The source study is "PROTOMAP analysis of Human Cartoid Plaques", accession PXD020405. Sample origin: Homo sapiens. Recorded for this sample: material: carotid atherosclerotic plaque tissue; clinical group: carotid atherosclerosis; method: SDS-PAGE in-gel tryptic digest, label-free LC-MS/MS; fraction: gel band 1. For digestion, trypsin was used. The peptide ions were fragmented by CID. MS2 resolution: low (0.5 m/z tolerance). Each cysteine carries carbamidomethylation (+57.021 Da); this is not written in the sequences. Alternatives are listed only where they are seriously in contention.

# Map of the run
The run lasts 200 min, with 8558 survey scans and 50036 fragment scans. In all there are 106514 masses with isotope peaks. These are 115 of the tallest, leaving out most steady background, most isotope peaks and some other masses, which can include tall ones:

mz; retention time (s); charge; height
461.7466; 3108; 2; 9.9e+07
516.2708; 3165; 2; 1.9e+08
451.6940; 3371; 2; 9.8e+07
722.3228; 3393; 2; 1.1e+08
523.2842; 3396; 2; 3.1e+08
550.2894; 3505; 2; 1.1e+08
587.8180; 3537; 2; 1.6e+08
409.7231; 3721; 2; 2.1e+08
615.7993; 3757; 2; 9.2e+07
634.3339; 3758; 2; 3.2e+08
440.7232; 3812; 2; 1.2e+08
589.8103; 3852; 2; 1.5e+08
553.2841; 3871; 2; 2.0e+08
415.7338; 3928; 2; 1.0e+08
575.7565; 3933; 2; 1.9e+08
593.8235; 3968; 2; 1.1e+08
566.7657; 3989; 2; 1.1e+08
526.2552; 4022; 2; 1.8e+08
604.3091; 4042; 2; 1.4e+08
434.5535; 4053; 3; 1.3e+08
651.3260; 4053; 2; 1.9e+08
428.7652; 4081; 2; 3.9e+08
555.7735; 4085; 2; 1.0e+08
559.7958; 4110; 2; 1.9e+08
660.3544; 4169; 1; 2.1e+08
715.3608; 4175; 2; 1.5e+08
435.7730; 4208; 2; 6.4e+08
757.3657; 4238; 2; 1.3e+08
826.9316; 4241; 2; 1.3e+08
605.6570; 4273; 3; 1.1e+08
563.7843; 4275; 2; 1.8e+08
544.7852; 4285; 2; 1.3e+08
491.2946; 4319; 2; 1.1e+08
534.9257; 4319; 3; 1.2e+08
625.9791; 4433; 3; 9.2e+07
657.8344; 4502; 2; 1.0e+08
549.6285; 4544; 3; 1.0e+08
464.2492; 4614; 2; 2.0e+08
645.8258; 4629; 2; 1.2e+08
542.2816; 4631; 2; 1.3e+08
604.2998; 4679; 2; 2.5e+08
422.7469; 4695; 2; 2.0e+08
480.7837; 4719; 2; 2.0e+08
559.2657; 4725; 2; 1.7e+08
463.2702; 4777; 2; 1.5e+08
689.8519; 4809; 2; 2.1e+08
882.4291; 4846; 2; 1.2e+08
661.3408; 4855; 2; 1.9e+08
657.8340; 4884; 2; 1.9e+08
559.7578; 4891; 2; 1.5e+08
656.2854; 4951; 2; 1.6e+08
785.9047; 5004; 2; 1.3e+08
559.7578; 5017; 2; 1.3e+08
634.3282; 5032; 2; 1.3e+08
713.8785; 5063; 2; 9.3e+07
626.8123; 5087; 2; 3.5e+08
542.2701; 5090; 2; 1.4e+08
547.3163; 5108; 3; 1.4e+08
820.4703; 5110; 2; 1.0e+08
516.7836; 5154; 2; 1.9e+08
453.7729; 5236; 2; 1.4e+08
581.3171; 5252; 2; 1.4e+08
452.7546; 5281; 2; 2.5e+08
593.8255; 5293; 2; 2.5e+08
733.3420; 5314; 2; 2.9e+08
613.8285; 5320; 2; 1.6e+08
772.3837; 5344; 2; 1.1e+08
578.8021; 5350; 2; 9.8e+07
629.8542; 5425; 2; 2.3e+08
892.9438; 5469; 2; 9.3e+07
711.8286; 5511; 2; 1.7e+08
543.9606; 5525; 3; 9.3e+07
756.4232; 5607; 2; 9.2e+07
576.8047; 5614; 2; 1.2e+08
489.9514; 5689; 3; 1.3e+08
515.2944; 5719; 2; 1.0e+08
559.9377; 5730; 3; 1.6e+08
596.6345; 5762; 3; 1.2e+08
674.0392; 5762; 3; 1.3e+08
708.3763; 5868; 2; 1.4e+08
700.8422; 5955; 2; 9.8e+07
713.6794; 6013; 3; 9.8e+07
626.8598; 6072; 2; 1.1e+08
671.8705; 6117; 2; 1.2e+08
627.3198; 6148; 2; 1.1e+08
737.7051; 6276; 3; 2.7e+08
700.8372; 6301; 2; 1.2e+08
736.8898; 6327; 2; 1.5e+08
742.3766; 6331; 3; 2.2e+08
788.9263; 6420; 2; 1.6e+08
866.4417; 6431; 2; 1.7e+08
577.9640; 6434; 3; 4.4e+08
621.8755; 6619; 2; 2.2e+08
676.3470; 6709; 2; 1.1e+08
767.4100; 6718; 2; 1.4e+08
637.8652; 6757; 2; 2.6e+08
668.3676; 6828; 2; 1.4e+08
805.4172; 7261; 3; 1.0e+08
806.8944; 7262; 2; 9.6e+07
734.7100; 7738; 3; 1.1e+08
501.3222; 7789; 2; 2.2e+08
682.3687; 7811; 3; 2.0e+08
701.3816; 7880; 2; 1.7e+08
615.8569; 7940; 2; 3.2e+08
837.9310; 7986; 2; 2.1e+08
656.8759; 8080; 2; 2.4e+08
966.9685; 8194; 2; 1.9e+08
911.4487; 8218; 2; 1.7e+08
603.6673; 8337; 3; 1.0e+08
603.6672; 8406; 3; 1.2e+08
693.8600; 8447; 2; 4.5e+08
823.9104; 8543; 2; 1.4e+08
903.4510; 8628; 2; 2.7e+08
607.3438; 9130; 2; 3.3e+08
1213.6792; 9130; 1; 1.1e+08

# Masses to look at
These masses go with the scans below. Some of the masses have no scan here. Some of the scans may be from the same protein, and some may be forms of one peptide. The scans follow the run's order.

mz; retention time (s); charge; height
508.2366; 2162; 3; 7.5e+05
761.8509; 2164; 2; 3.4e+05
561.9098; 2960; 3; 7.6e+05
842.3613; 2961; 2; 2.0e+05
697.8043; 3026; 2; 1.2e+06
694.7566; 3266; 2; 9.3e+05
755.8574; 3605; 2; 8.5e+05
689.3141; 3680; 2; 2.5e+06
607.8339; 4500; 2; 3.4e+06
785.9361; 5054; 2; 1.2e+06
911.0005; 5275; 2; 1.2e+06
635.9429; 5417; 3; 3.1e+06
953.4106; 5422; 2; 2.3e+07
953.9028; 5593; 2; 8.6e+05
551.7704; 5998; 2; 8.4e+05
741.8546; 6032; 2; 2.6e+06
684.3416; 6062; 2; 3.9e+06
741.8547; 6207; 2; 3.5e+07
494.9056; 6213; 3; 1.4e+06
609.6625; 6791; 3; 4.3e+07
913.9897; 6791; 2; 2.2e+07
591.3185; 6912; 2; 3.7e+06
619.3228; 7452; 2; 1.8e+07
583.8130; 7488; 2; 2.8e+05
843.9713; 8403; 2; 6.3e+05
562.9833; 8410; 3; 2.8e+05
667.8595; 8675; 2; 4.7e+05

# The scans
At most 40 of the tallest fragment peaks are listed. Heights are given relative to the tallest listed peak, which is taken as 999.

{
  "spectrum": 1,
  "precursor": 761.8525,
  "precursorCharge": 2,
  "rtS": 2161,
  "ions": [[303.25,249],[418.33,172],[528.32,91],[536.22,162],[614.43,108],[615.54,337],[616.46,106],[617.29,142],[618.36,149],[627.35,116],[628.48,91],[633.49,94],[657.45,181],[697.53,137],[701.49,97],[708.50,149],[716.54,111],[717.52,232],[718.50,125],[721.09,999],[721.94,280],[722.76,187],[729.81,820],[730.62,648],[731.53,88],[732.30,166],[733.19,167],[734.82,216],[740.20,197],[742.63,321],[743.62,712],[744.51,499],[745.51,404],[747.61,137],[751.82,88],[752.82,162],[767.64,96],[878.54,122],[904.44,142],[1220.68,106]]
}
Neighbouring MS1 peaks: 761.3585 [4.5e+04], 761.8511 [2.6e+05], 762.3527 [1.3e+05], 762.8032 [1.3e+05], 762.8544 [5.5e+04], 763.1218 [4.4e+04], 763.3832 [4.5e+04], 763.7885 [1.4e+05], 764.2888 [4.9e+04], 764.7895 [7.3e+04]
Peak identities: 303.25 = y(2) +RK, 418.33 = y(3) +N(+0.98), 618.36 = y(5) +AE, 878.54 = y(7) +IM(+15.99), 633.49 = y(10)++ +QCV, 697.53 = y(11)++ +Q, 1220.68 = b(10), 528.32 = b(4)-H2O, 627.35 = b(5)-H2O, 617.29 = a(5), 752.82 = prec-H2O++
Best candidate: EQQCVIM(+15.99)AEN(+0.98)RK (probable, 85%)

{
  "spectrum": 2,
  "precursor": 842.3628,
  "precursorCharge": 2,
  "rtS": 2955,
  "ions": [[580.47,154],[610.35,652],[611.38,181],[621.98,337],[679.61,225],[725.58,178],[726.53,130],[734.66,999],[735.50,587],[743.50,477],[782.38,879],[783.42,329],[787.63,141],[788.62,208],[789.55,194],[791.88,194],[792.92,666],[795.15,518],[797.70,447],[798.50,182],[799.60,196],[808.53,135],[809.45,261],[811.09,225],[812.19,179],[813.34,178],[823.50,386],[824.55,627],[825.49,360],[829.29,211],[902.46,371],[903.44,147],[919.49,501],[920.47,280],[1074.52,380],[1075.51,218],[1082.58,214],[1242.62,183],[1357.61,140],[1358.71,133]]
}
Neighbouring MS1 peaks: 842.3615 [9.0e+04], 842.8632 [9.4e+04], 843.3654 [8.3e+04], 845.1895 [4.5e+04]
Peak identities: 610.35 = y(5), 725.58 = y(6) +D, 782.38 = y(7) +G, 919.49 = y(8) +H, 1082.58 = y(9) +Y, 1242.62 = y(10) +C, 621.98 = y(10)++, 1357.61 = y(11) +D, 679.61 = y(11)++, 743.50 = y(12)++ +Q, 792.92 = y(13)++ +V, 902.46 = b(7), 1074.52 = b(9) +GD, 611.38 = y(5) M+1, 783.42 = y(7) M+1, 903.44 = b(7) M+1, 920.47 = y(8) M+1, 1075.51 = b(9) M+1, 1358.71 = y(11) M+1
Best candidate: VVQDCYHGDGQSYR (confident, 99%)

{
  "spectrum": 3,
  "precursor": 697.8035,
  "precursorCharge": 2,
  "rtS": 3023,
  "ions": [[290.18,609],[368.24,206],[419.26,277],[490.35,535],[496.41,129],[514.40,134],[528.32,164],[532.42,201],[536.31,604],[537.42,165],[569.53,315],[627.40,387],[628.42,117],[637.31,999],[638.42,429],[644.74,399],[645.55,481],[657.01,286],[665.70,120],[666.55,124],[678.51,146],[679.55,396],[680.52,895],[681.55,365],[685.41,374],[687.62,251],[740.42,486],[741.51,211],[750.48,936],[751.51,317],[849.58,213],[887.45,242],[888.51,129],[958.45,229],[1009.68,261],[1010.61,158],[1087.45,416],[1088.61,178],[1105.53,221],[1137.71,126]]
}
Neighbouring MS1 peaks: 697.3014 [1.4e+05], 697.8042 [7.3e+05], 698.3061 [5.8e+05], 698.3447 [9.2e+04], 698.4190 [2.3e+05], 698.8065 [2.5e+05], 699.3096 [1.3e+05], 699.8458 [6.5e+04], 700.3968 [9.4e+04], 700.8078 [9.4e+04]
Compared with scan 1, the neutral mass is about 128.10 Da lighter. Moved by the same mass, divided by the ion's charge: scan 1's y(3) to 290.18 (y(2) here), y(5) to 490.35 (y(4) here), y(7) to 750.48 (y(6) here), y(10)++ to 569.53 (y(9)++ here).
Peak identities: 290.18 = y(2) +N(+0.98)R, 419.26 = y(3) +E, 490.35 = y(4) +A, 637.31 = y(5) +M(+15.99), 750.48 = y(6) +I, 849.58 = y(7) +V, 1009.68 = y(8) +C, 1137.71 = y(9) +Q, 569.53 = y(9)++, 645.55 = b(5), 1105.53 = b(9), 496.41 = y(8)-H2O++, 368.24 = b(3)-H2O, 528.32 = b(4)-H2O, 627.40 = b(5)-H2O, 740.42 = b(6)-H2O, 887.45 = b(7)-H2O, 958.45 = b(8)-H2O, 638.42 = y(5) M+1, 751.51 = y(6) M+1, 1010.61 = y(8) M+1
Best candidate: EQQCVIM(+15.99)AEN(+0.98)R (confident, 99%)

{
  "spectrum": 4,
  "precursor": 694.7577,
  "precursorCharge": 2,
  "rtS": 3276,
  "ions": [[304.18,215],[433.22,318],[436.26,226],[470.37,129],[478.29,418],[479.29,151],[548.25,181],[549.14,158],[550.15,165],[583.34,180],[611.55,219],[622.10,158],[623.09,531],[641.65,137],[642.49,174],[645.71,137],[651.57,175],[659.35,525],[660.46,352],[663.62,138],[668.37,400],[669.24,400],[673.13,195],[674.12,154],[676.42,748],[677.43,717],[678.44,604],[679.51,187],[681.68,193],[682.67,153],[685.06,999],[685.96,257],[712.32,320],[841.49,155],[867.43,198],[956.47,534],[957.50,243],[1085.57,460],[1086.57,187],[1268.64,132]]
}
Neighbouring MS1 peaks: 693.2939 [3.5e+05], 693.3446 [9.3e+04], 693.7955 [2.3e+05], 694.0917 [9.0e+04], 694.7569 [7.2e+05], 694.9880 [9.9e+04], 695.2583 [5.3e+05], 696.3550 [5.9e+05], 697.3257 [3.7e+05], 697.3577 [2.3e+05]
Peak identities: 436.26 = y(3) +TCR, 583.34 = y(4) +F, 712.32 = y(5) +E, 841.49 = y(6) +E, 956.47 = y(7) +D, 1085.57 = y(8) +E, 304.18 = b(2) +CE(+14.02), 433.22 = b(3) +E, 548.25 = b(4) +D, 659.35 = b(5)-H2O, 957.50 = y(7) M+1, 1086.57 = y(8) M+1
Best candidate: CE(+14.02)EDEEFTCR (probable, 90%)

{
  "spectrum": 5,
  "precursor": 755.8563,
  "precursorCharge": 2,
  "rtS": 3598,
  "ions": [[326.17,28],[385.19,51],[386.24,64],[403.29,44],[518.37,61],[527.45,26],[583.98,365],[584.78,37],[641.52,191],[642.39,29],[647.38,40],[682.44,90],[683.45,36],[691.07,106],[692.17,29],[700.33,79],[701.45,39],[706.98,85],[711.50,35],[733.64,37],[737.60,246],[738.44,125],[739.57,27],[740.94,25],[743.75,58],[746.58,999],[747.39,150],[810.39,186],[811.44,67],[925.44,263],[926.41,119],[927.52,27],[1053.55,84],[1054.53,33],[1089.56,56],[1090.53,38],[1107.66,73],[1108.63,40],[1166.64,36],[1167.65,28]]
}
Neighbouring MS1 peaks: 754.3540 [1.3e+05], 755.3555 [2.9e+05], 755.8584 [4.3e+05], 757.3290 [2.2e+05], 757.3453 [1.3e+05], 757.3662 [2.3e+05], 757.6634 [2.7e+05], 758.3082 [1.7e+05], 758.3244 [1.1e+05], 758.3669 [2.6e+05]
Peak identities: 403.29 = y(3) +QQK, 518.37 = y(4) +D, 647.38 = y(5) +E, 810.39 = y(6) +Y, 925.44 = y(7) +D, 1053.55 = y(8) +K, 527.45 = y(8)++, 1166.64 = y(9) +L, 583.98 = y(9)++, 641.52 = y(10)++ +D, 691.07 = y(11)++ +V, 700.33 = b(6), 1107.66 = b(9) +YED, 385.19 = y(3)-H2O, 386.24 = y(3)-NH3, 326.17 = b(3)-H2O, 682.44 = b(6)-H2O, 1089.56 = b(9)-H2O, 746.58 = prec-H2O++, 701.45 = b(6) M+1, 811.44 = y(6) M+1, 926.41 = y(7) M+1, 1054.53 = y(8) M+1, 1108.63 = b(9) M+1, 1167.65 = y(9) M+1
Best candidate: EVDLKDYEDQQK with an M+1 precursor (probable, 90%); alternatively FHTLDSYEDKQK (unlikely, 5%)
Different peptides fit this precursor.

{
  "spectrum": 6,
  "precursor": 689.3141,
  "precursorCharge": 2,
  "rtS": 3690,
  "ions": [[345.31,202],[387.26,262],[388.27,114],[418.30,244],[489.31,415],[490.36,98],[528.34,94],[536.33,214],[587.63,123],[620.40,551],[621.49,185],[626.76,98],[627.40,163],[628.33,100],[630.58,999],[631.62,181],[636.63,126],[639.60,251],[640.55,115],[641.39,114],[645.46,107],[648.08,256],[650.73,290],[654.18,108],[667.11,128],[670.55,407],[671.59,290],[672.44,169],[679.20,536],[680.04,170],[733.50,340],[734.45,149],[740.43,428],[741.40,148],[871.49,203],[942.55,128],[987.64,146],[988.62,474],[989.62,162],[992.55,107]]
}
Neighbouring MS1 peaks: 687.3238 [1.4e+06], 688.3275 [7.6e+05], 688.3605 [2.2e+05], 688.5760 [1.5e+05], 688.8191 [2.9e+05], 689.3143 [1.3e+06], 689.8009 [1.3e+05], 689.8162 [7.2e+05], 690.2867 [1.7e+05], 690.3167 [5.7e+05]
Against scan 3, this peptide measures about 16.98 Da lighter. Recurring here: scan 3's b(5). Shifted by that mass: scan 3's y(5) to 620.40, y(6) to 733.50, y(8) to 992.55.
Peak identities: 418.30 = y(3) +ENR, 489.31 = y(4) +A, 620.40 = y(5) +M, 733.50 = y(6) +I, 992.55 = y(8) +CV, 645.46 = b(5), 528.34 = b(4)-H2O, 627.40 = b(5)-H2O, 740.43 = b(6)-H2O, 871.49 = b(7)-H2O, 942.55 = b(8)-H2O, 490.36 = y(4) M+1, 621.49 = y(5) M+1, 734.45 = y(6) M+1
Best candidate: EQQCVIMAENR (confident, 99%)

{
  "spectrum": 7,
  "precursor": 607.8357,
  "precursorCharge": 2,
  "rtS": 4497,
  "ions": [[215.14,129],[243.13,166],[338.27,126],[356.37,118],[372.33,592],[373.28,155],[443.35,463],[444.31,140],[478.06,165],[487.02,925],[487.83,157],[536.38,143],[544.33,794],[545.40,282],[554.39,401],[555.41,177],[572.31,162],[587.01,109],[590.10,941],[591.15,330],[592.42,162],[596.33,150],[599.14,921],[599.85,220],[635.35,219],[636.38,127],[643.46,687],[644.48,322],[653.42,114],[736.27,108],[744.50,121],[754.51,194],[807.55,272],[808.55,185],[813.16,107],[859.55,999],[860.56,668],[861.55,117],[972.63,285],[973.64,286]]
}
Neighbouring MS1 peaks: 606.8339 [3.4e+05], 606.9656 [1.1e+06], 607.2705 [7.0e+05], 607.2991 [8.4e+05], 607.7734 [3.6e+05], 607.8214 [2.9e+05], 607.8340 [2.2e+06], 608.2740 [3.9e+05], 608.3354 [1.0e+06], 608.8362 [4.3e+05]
Peak identities: 372.33 = y(3) +PQK, 443.35 = y(4) +A, 544.33 = y(5) +T, 643.46 = y(6) +V, 744.50 = y(7) +T, 859.55 = y(8) +D, 972.63 = y(9) +L, 487.02 = y(9)++, 243.13 = b(2) +EL, 356.37 = b(3) +L, 572.31 = b(5) +DT, 338.27 = b(3)-H2O, 554.39 = b(5)-H2O, 653.42 = b(6)-H2O, 754.51 = b(7)-H2O, 215.14 = a(2), 599.14 = prec-H2O++, 373.28 = y(3) M+1, 444.31 = y(4) M+1, 545.40 = y(5) M+1, 555.41 = b(5)-H2O M+1, 644.48 = y(6) M+1, 860.56 = y(8) M+1
Best candidate: ELLDTVTAPQK (confident, 99%)

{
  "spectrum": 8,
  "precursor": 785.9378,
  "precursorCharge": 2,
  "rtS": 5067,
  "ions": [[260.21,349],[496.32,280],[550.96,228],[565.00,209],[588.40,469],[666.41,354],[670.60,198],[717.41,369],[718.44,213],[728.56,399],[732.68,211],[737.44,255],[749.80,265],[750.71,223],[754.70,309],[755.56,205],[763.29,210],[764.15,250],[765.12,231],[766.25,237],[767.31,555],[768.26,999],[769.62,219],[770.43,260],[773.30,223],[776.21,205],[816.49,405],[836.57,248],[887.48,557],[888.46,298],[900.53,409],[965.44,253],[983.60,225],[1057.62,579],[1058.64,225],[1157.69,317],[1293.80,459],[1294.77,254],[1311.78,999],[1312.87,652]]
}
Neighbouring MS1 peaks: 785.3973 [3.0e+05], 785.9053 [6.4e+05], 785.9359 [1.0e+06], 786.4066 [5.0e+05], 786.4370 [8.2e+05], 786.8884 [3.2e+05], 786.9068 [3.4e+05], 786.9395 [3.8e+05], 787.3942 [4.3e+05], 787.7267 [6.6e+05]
Peak identities: 260.21 = y(2) +LK, 728.56 = y(6), 900.53 = y(8) +TA, 550.96 = y(10)++ +TV, 1311.78 = b(12), 1293.80 = b(12)-H2O, 1312.87 = b(12) M+1
Best candidate: ELLDTVTAPQKN(+0.98)LK (unlikely, 30%)

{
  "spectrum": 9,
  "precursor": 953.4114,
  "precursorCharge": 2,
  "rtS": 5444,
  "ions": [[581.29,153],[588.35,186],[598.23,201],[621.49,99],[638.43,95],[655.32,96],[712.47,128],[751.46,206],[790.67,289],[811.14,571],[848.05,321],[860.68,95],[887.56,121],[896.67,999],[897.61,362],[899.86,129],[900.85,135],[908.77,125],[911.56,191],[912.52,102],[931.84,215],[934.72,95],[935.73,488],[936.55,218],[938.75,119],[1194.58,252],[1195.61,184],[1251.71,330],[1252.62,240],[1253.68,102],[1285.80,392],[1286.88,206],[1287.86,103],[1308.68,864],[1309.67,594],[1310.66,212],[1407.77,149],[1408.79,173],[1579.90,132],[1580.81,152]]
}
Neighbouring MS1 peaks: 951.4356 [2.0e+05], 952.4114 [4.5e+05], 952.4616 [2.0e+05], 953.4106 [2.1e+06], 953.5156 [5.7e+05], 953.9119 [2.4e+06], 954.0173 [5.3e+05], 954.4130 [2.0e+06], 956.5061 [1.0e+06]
Peak identities: 588.35 = y(5), 751.46 = y(6) +Y, 911.56 = y(7) +C, 1194.58 = y(9) +PW, 1251.71 = y(10) +G, 1308.68 = y(11) +G, 1407.77 = y(12) +V, 1579.90 = y(14) +GD, 790.67 = y(14)++, 848.05 = y(15)++ +D, 896.67 = y(16)++ +P, 598.23 = b(6), 655.32 = b(7) +G, 712.47 = b(8) +G, 887.56 = y(16)-H2O++, 581.29 = b(6)-NH3, 638.43 = b(7)-NH3, 912.52 = y(7) M+1, 1195.61 = y(9) M+1, 1252.62 = y(10) M+1, 1309.67 = y(11) M+1, 1580.81 = y(14) M+1
Best candidate: NPDGDVGGPWCYTTNPR (confident, 99%)

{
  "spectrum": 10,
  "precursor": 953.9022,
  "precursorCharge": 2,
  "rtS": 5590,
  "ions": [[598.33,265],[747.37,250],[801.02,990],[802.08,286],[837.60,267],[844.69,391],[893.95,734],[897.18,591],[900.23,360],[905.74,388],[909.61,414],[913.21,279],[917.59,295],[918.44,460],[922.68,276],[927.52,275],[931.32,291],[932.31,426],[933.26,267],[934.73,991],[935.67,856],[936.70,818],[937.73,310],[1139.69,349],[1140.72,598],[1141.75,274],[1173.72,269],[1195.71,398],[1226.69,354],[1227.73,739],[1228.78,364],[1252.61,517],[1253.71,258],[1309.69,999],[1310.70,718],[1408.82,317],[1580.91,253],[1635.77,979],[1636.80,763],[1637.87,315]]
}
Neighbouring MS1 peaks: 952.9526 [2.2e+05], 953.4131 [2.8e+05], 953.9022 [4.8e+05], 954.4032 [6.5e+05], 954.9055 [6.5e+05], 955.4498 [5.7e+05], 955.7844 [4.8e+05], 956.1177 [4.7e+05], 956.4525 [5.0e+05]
Peak identities: 1195.71 = y(9), 1252.61 = y(10) +G, 1309.69 = y(11) +G, 1408.82 = y(12) +V, 1580.91 = y(14) +GD, 897.18 = y(16)++ +PD, 598.33 = b(6), 1635.77 = b(15), 1253.71 = y(10) M+1, 1310.70 = y(11) M+1, 1636.80 = b(15) M+1
Best candidate: NPDGDVGGPWCYTTN(+0.98)PR (probable, 85%)

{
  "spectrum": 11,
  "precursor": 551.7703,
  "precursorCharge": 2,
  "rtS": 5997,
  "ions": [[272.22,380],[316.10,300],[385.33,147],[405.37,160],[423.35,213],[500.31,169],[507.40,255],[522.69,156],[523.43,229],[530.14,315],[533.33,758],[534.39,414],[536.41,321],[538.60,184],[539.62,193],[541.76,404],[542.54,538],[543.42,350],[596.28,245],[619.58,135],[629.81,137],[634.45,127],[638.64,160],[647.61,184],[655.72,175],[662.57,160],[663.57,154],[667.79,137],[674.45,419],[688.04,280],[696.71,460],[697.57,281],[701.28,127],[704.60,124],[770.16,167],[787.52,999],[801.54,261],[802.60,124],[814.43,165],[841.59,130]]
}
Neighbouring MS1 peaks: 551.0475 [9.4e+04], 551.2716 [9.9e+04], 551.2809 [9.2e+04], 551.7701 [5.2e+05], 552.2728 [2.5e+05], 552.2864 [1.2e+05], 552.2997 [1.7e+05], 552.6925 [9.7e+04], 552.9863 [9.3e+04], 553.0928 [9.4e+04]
Peak identities: no ion series assigned
Best candidate: no reliable match

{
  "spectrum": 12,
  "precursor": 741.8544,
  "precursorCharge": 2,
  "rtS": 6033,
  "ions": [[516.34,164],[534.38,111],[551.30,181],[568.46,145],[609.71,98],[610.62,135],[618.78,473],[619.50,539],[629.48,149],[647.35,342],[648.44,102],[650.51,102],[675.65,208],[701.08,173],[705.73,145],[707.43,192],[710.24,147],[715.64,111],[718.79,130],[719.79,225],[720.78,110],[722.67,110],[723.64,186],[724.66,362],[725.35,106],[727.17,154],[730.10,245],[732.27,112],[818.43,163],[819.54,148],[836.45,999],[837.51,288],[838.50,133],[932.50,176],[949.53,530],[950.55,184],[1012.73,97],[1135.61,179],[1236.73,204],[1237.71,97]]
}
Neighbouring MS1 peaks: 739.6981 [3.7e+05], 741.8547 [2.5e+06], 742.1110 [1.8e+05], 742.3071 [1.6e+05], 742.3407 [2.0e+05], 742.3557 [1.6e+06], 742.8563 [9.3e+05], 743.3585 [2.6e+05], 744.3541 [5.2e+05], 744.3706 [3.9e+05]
Peak identities: 551.30 = y(4), 650.51 = y(5) +V, 707.43 = y(6) +G, 836.45 = y(7) +E, 949.53 = y(8) +I, 1135.61 = y(9) +W, 568.46 = y(9)++, 1236.73 = y(10) +T, 618.78 = y(10)++, 534.38 = b(4), 647.35 = b(5) +I, 818.43 = y(7)-H2O, 516.34 = b(4)-H2O, 629.48 = b(5)-H2O, 932.50 = b(8) or y(8)-NH3, 648.44 = b(5) M+1, 837.51 = y(7) M+1, 950.55 = y(8) M+1, 1237.71 = y(10) M+1
Best candidate: FVTWIEGVM(+15.99)RN(+0.98)N (likely, 70%); alternatively FVTWIEGVM(+15.99)RNN(+0.98) (unlikely, 20%)
Positional isomers that this scan does not fully resolve.

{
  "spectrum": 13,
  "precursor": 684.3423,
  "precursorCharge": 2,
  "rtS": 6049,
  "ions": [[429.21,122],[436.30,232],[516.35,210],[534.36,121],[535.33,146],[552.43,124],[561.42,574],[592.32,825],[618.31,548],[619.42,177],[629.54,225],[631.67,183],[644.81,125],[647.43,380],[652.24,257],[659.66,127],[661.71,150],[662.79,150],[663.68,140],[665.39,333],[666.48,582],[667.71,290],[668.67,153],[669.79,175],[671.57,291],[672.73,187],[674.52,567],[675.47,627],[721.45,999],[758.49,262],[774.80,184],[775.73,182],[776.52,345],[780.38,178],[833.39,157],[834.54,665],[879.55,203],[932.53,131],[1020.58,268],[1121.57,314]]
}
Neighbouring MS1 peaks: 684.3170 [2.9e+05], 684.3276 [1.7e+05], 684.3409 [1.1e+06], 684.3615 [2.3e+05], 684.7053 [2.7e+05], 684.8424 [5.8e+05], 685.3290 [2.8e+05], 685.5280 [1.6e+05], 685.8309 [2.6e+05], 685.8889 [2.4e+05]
Peak identities: 436.30 = y(3) +M(+15.99)RN, 535.33 = y(4) +V, 592.32 = y(5) +G, 721.45 = y(6) +E, 834.54 = y(7) +I, 1020.58 = y(8) +W, 1121.57 = y(9) +T, 561.42 = y(9)++, 534.36 = b(4), 647.43 = b(5) +I, 776.52 = b(6) +E, 833.39 = b(7) +G, 932.53 = b(8) +V, 618.31 = b(10)++ +M(+15.99)R, 516.35 = b(4)-H2O, 758.49 = b(6)-H2O, 675.47 = prec-H2O++
Best candidate: FVTWIEGVM(+15.99)RN (confident, 99%)

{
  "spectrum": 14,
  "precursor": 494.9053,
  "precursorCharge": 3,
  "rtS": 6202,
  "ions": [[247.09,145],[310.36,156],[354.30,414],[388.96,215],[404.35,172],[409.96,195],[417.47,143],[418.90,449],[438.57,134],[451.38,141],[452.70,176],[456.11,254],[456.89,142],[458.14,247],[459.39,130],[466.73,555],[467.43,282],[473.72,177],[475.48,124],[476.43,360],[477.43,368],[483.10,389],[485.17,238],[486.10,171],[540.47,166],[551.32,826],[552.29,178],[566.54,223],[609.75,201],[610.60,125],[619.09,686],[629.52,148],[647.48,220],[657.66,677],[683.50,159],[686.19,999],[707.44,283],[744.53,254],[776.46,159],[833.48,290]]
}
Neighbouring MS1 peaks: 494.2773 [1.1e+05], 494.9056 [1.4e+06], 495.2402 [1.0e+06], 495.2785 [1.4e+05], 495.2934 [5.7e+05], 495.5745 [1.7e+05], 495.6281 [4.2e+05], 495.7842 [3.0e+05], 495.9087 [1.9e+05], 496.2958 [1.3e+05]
Against scan 13, this peptide measures about 115.02 Da heavier. The peaks in common include that scan's b(5), b(6) and b(7). Moved by the same mass, divided by the ion's charge: scan 13's y(3) to 551.32 (y(4) here), y(5) to 707.44 (y(6) here), y(9)++ to 619.09 (y(10)++ here).
Peak identities: 404.35 = y(3) +RN(+0.98)N, 551.32 = y(4) +M(+15.99), 707.44 = y(6) +GV, 354.30 = y(6)++, 418.90 = y(7)++ +E, 475.48 = y(8)++ +I, 619.09 = y(10)++ +TW, 247.09 = b(2) +FV, 647.48 = b(5) +TWI, 776.46 = b(6) +E, 388.96 = b(6)++, 833.48 = b(7) +G, 417.47 = b(7)++, 466.73 = b(8)++ +V, 540.47 = b(9)++ +M(+15.99), 629.52 = b(5)-H2O, 552.29 = y(4) M+1
Best candidate: FVTWIEGVM(+15.99)RN(+0.98)N (possible, 50%); alternatively FVTWIEGVM(+15.99)RNN(+0.98) (possible, 40%)
Positional isomers that this scan does not fully resolve.

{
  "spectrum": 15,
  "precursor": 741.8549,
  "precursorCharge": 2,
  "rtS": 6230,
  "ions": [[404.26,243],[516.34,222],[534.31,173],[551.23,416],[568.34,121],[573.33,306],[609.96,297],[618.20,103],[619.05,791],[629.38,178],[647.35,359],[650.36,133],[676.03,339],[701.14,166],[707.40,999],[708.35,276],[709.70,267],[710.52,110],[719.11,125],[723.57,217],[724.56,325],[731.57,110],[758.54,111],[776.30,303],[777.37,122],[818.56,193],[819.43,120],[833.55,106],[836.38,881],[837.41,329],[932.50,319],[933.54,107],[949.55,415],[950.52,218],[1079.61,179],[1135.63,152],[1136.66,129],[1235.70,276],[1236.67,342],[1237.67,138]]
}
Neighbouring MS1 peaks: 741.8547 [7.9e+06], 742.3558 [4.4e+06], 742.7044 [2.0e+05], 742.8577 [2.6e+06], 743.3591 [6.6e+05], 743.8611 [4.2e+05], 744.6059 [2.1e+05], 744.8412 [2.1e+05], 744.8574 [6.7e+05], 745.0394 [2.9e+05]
Against scan 13, the neutral mass is about 115.03 Da heavier. Recurring here: that scan's b(4), b(5), b(6), b(7) and b(8). Shifted by that mass, divided by the ion's charge: scan 13's b(10)++ to 676.03 (b(11)++ here), y(3) to 551.23 (y(4) here), y(4) to 650.36 (y(5) here), y(5) to 707.40 (y(6) here), y(6) to 836.38 (y(7) here).
Peak identities: 404.26 = y(3) +RN(+0.98)N, 551.23 = y(4) +M(+15.99), 650.36 = y(5) +V, 707.40 = y(6) +G, 836.38 = y(7) +E, 949.55 = y(8) +I, 1135.63 = y(9) +W, 568.34 = y(9)++, 1236.67 = y(10) +T, 619.05 = y(10)++, 534.31 = b(4), 647.35 = b(5) +I, 776.30 = b(6) +E, 833.55 = b(7) +G, 932.50 = b(8) +V, 1079.61 = b(9) +M(+15.99), 1235.70 = b(10) +R, 676.03 = b(11)++ +N(+0.98), 516.34 = b(4)-H2O, 629.38 = b(5)-H2O, 708.35 = y(6) M+1, 777.37 = b(6) M+1, 837.41 = y(7) M+1, 933.54 = b(8) M+1, 950.52 = y(8) M+1, 1136.66 = y(9) M+1, 1237.67 = y(10) M+1
Best candidate: FVTWIEGVM(+15.99)RN(+0.98)N (likely, 65%); alternatively FVTWIEGVM(+15.99)RNN(+0.98) (unlikely, 25%)
Positional isomers that this scan does not fully resolve.

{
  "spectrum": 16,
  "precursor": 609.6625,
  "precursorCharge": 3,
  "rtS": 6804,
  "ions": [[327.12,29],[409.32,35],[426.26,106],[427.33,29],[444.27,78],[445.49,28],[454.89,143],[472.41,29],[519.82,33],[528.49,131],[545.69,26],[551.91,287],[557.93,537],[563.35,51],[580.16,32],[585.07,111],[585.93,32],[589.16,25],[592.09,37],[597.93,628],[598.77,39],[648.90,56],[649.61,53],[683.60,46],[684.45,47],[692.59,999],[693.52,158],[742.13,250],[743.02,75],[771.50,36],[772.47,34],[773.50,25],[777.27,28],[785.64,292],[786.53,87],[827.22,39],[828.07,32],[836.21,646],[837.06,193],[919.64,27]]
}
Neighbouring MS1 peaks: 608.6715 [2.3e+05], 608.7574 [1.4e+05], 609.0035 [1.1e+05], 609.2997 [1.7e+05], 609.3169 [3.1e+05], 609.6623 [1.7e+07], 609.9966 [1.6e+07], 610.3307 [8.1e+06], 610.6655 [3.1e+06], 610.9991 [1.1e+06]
Peak identities: 472.41 = y(4), 684.45 = y(6) +PD, 771.50 = y(7) +S, 454.89 = y(8)++ +H, 528.49 = y(9)++ +F, 585.07 = y(10)++ +I, 648.90 = y(11)++ +Q, 692.59 = y(12)++ +S, 742.13 = y(13)++ +V, 785.64 = y(14)++ +S, 836.21 = y(15)++ +T, 557.93 = y(15)+++, 444.27 = b(5), 919.64 = b(9), 327.12 = b(4)-H2O, 426.26 = b(5)-H2O, 427.33 = b(5)-H2O M+1
Best candidate: GVTSVSQIFHSPDLAIR (confident, 99%)

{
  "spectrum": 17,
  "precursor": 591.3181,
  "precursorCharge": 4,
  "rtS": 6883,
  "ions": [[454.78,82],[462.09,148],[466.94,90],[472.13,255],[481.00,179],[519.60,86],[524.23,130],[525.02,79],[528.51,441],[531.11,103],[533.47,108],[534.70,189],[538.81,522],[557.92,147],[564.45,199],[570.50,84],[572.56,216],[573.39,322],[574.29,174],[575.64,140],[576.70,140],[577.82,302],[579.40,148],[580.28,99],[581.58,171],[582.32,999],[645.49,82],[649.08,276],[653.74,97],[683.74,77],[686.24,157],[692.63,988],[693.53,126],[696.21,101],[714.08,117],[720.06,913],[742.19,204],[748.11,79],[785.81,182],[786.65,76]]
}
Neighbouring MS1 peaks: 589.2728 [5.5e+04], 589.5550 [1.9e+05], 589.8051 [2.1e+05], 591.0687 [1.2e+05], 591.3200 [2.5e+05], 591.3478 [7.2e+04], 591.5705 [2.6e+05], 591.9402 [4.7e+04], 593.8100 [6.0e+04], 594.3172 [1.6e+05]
Peak identities: 472.13 = y(4), 528.51 = y(9)++, 649.08 = y(11)++ +QI, 692.63 = y(12)++ +S, 742.19 = y(13)++ +V, 720.06 = y(20)+++, 533.47 = b(11)++
Best candidate: GFTTKGVTSVSQIFHSPDLAIR with an M+1 precursor (confident, 98%)

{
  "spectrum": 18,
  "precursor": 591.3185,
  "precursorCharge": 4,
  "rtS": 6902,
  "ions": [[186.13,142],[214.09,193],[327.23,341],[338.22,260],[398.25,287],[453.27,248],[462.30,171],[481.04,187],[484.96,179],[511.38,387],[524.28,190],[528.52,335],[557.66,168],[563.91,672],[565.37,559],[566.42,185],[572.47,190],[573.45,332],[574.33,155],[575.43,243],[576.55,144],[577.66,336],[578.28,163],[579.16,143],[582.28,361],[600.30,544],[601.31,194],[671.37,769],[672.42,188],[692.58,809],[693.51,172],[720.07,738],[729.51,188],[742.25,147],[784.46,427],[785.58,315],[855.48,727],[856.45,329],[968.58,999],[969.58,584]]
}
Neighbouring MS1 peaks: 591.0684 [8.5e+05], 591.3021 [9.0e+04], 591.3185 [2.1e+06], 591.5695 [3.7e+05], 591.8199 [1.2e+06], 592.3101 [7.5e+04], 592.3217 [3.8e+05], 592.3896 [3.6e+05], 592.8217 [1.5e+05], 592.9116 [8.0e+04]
Peak identities: 528.52 = y(9)++, 692.58 = y(12)++ +SQI, 462.30 = y(12)+++, 742.25 = y(13)++ +V, 557.66 = y(15)+++ +TS, 720.07 = y(20)+++, 524.28 = b(11)-H2O++ or y(14)+++
Best candidate: GFTTKGVTSVSQIFHSPDLAIR with an M+1 precursor (unlikely, 35%)

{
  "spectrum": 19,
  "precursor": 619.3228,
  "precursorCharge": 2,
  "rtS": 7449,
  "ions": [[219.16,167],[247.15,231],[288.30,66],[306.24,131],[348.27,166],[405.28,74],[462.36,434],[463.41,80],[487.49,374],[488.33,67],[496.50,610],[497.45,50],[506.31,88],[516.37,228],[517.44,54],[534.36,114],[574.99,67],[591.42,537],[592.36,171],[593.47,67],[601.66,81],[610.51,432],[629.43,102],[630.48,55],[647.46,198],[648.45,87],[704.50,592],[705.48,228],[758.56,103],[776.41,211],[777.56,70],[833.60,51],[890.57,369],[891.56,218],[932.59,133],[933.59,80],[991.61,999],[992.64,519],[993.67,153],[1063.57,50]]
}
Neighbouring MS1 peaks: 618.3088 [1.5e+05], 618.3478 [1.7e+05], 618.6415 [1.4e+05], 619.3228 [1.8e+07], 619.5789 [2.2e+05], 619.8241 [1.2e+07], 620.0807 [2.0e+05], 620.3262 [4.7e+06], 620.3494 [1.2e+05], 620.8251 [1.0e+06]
Relative to scan 13, this peptide measures about 130.04 Da lighter. Shared peaks include scan 13's b(4), b(5), b(6), b(7) and b(8). Shifted by that mass: scan 13's y(3) to 306.24 (y(2) here), y(4) to 405.28 (y(3) here), y(5) to 462.36 (y(4) here), y(6) to 591.42 (y(5) here), y(7) to 704.50 (y(6) here).
Peak identities: 306.24 = y(2) +MR, 405.28 = y(3) +V, 462.36 = y(4) +G, 591.42 = y(5) +E, 704.50 = y(6) +I, 890.57 = y(7) +W, 991.61 = y(8) +T, 496.50 = y(8)++, 247.15 = b(2) +FV, 348.27 = b(3) +T, 534.36 = b(4) +W, 647.46 = b(5) +I, 776.41 = b(6) +E, 833.60 = b(7) +G, 932.59 = b(8) +V, 1063.57 = b(9) +M, 288.30 = y(2)-H2O, 487.49 = y(8)-H2O++, 516.37 = b(4)-H2O, 629.43 = b(5)-H2O, 758.56 = b(6)-H2O, 219.16 = a(2), 506.31 = a(4), 610.51 = prec-H2O++, 463.41 = y(4) M+1, 517.44 = b(4)-H2O M+1, 592.36 = y(5) M+1, 630.48 = b(5)-H2O M+1, 648.45 = b(5) M+1, 705.48 = y(6) M+1, 777.56 = b(6) M+1, 891.56 = y(7) M+1, 933.59 = b(8) M+1, 992.64 = y(8) M+1
Best candidate: FVTWIEGVMR (confident, 99%)

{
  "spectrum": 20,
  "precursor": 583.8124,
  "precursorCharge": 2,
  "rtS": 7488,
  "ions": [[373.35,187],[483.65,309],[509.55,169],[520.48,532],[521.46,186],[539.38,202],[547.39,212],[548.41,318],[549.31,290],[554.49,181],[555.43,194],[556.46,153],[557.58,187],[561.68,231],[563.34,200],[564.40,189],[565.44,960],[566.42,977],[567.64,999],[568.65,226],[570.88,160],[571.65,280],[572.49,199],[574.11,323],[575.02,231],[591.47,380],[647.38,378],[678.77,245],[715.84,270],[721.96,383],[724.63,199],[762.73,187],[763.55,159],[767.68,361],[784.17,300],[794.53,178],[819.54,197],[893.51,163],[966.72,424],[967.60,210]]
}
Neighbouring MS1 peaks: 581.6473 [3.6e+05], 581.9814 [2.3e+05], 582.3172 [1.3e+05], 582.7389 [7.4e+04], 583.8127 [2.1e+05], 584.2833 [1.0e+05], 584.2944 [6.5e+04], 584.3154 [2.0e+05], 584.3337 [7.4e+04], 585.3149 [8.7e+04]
Peak identities: 373.35 = y(3) +VVR, 520.48 = y(4) +F, 591.47 = y(5) +A, 819.54 = y(7) +DL, 966.72 = y(8) +F, 548.41 = y(9)++ +Q(+0.98), 647.38 = b(6), 794.53 = b(7) +F, 893.51 = b(8) +V, 521.46 = y(4) M+1, 967.60 = y(8) M+1
Best candidate: AQ(+0.98)FDLAFVVR (confident, 98%)

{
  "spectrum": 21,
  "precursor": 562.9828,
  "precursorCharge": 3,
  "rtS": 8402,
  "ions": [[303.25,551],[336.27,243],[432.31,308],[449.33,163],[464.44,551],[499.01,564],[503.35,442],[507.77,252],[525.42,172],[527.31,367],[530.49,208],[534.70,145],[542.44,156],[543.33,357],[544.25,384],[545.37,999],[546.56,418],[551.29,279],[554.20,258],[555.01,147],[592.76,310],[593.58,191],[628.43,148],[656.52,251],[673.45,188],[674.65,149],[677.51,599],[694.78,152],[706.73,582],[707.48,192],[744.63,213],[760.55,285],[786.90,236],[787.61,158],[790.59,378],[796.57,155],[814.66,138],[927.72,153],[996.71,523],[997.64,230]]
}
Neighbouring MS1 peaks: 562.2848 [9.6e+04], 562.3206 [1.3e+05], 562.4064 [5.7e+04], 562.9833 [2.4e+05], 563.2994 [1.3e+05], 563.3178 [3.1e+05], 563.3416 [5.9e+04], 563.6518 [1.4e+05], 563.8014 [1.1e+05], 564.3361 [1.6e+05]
Peak identities: 303.25 = y(2) +QR, 432.31 = y(3) +E, 503.35 = y(4) +A, 673.45 = y(6) +LG, 760.55 = y(7) +S, 694.78 = y(14)++, 787.61 = y(16)++ +SV, 543.33 = b(6), 656.52 = b(7) +L, 814.66 = b(9) +SA, 927.72 = b(10) +L, 464.44 = b(10)++, 592.76 = b(13)++ +SLG, 628.43 = b(14)++ +A, 542.44 = y(5)-H2O, 525.42 = b(6)-H2O, 796.57 = b(9)-H2O, 499.01 = b(11)-H2O++
Best candidate: LSVATALSALSLGAEQR (confident, 99%)

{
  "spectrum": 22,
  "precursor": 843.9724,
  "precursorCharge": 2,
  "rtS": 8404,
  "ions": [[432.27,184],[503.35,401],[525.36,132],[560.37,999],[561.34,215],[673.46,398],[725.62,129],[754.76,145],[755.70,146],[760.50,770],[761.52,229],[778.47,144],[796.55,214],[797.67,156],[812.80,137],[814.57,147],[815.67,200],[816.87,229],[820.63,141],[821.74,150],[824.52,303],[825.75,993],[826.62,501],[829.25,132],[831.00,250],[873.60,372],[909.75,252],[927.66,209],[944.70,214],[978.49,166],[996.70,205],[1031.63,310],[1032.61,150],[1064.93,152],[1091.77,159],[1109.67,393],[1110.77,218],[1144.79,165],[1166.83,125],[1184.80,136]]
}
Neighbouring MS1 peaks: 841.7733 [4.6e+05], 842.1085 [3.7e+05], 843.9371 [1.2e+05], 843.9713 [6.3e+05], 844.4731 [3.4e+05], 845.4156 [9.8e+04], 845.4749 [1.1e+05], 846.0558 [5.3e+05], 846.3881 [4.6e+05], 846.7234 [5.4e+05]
The same neutral mass as scan 21, in a different charge state and at about the same time. The peaks in common include scan 21's b(9), b(10), y(3), y(4), y(6) and y(7).
Peak identities: 432.27 = y(3) +EQR, 503.35 = y(4) +A, 560.37 = y(5) +G, 673.46 = y(6) +L, 760.50 = y(7) +S, 873.60 = y(8) +L, 944.70 = y(9) +A, 1031.63 = y(10) +S, 1144.79 = y(11) +L, 814.57 = b(9), 927.66 = b(10) +L, 1184.80 = b(13) +SLG, 525.36 = b(6)-H2O, 796.55 = b(9)-H2O, 996.70 = b(11)-H2O, 1109.67 = b(12)-H2O, 1166.83 = b(13)-H2O, 561.34 = y(5) M+1, 761.52 = y(7) M+1, 1032.61 = y(10) M+1, 1110.77 = b(12)-H2O M+1
Best candidate: LSVATALSALSLGAEQR (confident, 99%)

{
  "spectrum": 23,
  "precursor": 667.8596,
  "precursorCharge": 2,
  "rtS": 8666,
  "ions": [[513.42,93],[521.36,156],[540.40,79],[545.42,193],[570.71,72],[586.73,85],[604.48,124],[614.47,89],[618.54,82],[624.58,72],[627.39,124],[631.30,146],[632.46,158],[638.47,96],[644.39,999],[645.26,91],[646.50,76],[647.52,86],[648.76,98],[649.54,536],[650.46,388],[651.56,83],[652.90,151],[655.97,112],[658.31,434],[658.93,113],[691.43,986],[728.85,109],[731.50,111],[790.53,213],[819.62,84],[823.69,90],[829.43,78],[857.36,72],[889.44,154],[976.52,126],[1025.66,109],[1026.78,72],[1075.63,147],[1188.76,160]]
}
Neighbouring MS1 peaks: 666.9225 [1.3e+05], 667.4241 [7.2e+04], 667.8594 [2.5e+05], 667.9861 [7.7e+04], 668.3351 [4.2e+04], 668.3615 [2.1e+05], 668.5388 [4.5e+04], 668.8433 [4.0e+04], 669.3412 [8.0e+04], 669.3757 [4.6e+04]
Peak identities: 604.48 = y(6), 691.43 = y(7) +S, 790.53 = y(8) +V, 889.44 = y(9) +V, 545.42 = b(5), 644.39 = b(6) +V, 731.50 = b(7) +S, 976.52 = b(10) +GGM, 1075.63 = b(11) +V, 1188.76 = b(12) +L, 627.39 = b(6)-NH3, 658.93 = prec-H2O++, 645.26 = b(6) M+1
Best candidate: GLFQVVSGGMVLQ (confident, 99%)

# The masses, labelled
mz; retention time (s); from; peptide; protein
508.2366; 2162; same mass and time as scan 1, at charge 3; EQQCVIM(+15.99)AEN(+0.98)RK; PLG (or a close relative)
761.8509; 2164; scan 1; EQQCVIM(+15.99)AEN(+0.98)RK; PLG (or a close relative)
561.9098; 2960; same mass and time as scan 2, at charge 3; VVQDCYHGDGQSYR; PLG (or a close relative)
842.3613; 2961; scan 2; VVQDCYHGDGQSYR; PLG (or a close relative)
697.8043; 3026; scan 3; EQQCVIM(+15.99)AEN(+0.98)R; PLG (or a close relative)
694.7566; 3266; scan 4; CE(+14.02)EDEEFTCR; PLG
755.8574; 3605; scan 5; EVDLKDYEDQQK with an M+1 precursor; FGA
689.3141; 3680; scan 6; EQQCVIMAENR; PLG (or a close relative)
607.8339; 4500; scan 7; ELLDTVTAPQK; SERPINF1
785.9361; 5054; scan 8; ELLDTVTAPQKN(+0.98)LK (only a guess); SERPINF1, if the peptide is right
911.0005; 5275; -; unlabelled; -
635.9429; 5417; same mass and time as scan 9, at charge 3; NPDGDVGGPWCYTTNPR; PLG
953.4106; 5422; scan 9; NPDGDVGGPWCYTTNPR; PLG
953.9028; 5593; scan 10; NPDGDVGGPWCYTTN(+0.98)PR; PLG
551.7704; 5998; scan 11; unlabelled; -
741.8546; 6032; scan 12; FVTWIEGVM(+15.99)RN(+0.98)N (site uncertain); PLG
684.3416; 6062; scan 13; FVTWIEGVM(+15.99)RN; PLG
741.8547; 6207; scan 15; FVTWIEGVM(+15.99)RN(+0.98)N (site uncertain); PLG
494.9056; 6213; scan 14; FVTWIEGVM(+15.99)RN(+0.98)N (site uncertain); PLG
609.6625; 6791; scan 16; GVTSVSQIFHSPDLAIR; SERPING1
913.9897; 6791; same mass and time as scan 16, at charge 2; GVTSVSQIFHSPDLAIR; SERPING1
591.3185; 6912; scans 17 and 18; GFTTKGVTSVSQIFHSPDLAIR with an M+1 precursor; SERPING1
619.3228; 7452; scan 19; FVTWIEGVMR; PLG
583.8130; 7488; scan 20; AQ(+0.98)FDLAFVVR; PLOD1
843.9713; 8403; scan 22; LSVATALSALSLGAEQR; SERPINF1
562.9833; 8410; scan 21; LSVATALSALSLGAEQR; SERPINF1
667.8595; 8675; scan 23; GLFQVVSGGMVLQ; C1QA

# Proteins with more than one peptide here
- Scans 1, 2, 3, 4, 6, 9, 10, 12, 13, 14, 15 and 19: 8 peptides of Plasminogen (PLG, P00747). These scans cover residues 53-62, 70-81, 373-386, 533-549 and 799-810 of its 810 residues. 3 of the peptides could also come from a close relative.
- Scans 7, 21 and 22: 2 peptides of Pigment epithelium-derived factor (SERPINF1, P36955). These scans cover residues 83-99 and 124-134 of its 418 residues. Scan 8 may belong here too.
- Scans 16 and 17: 2 peptides of Plasma protease C1 inhibitor (SERPING1, P05155). These scans cover residues 212-233 of its 500 residues. Scan 18 may belong here too.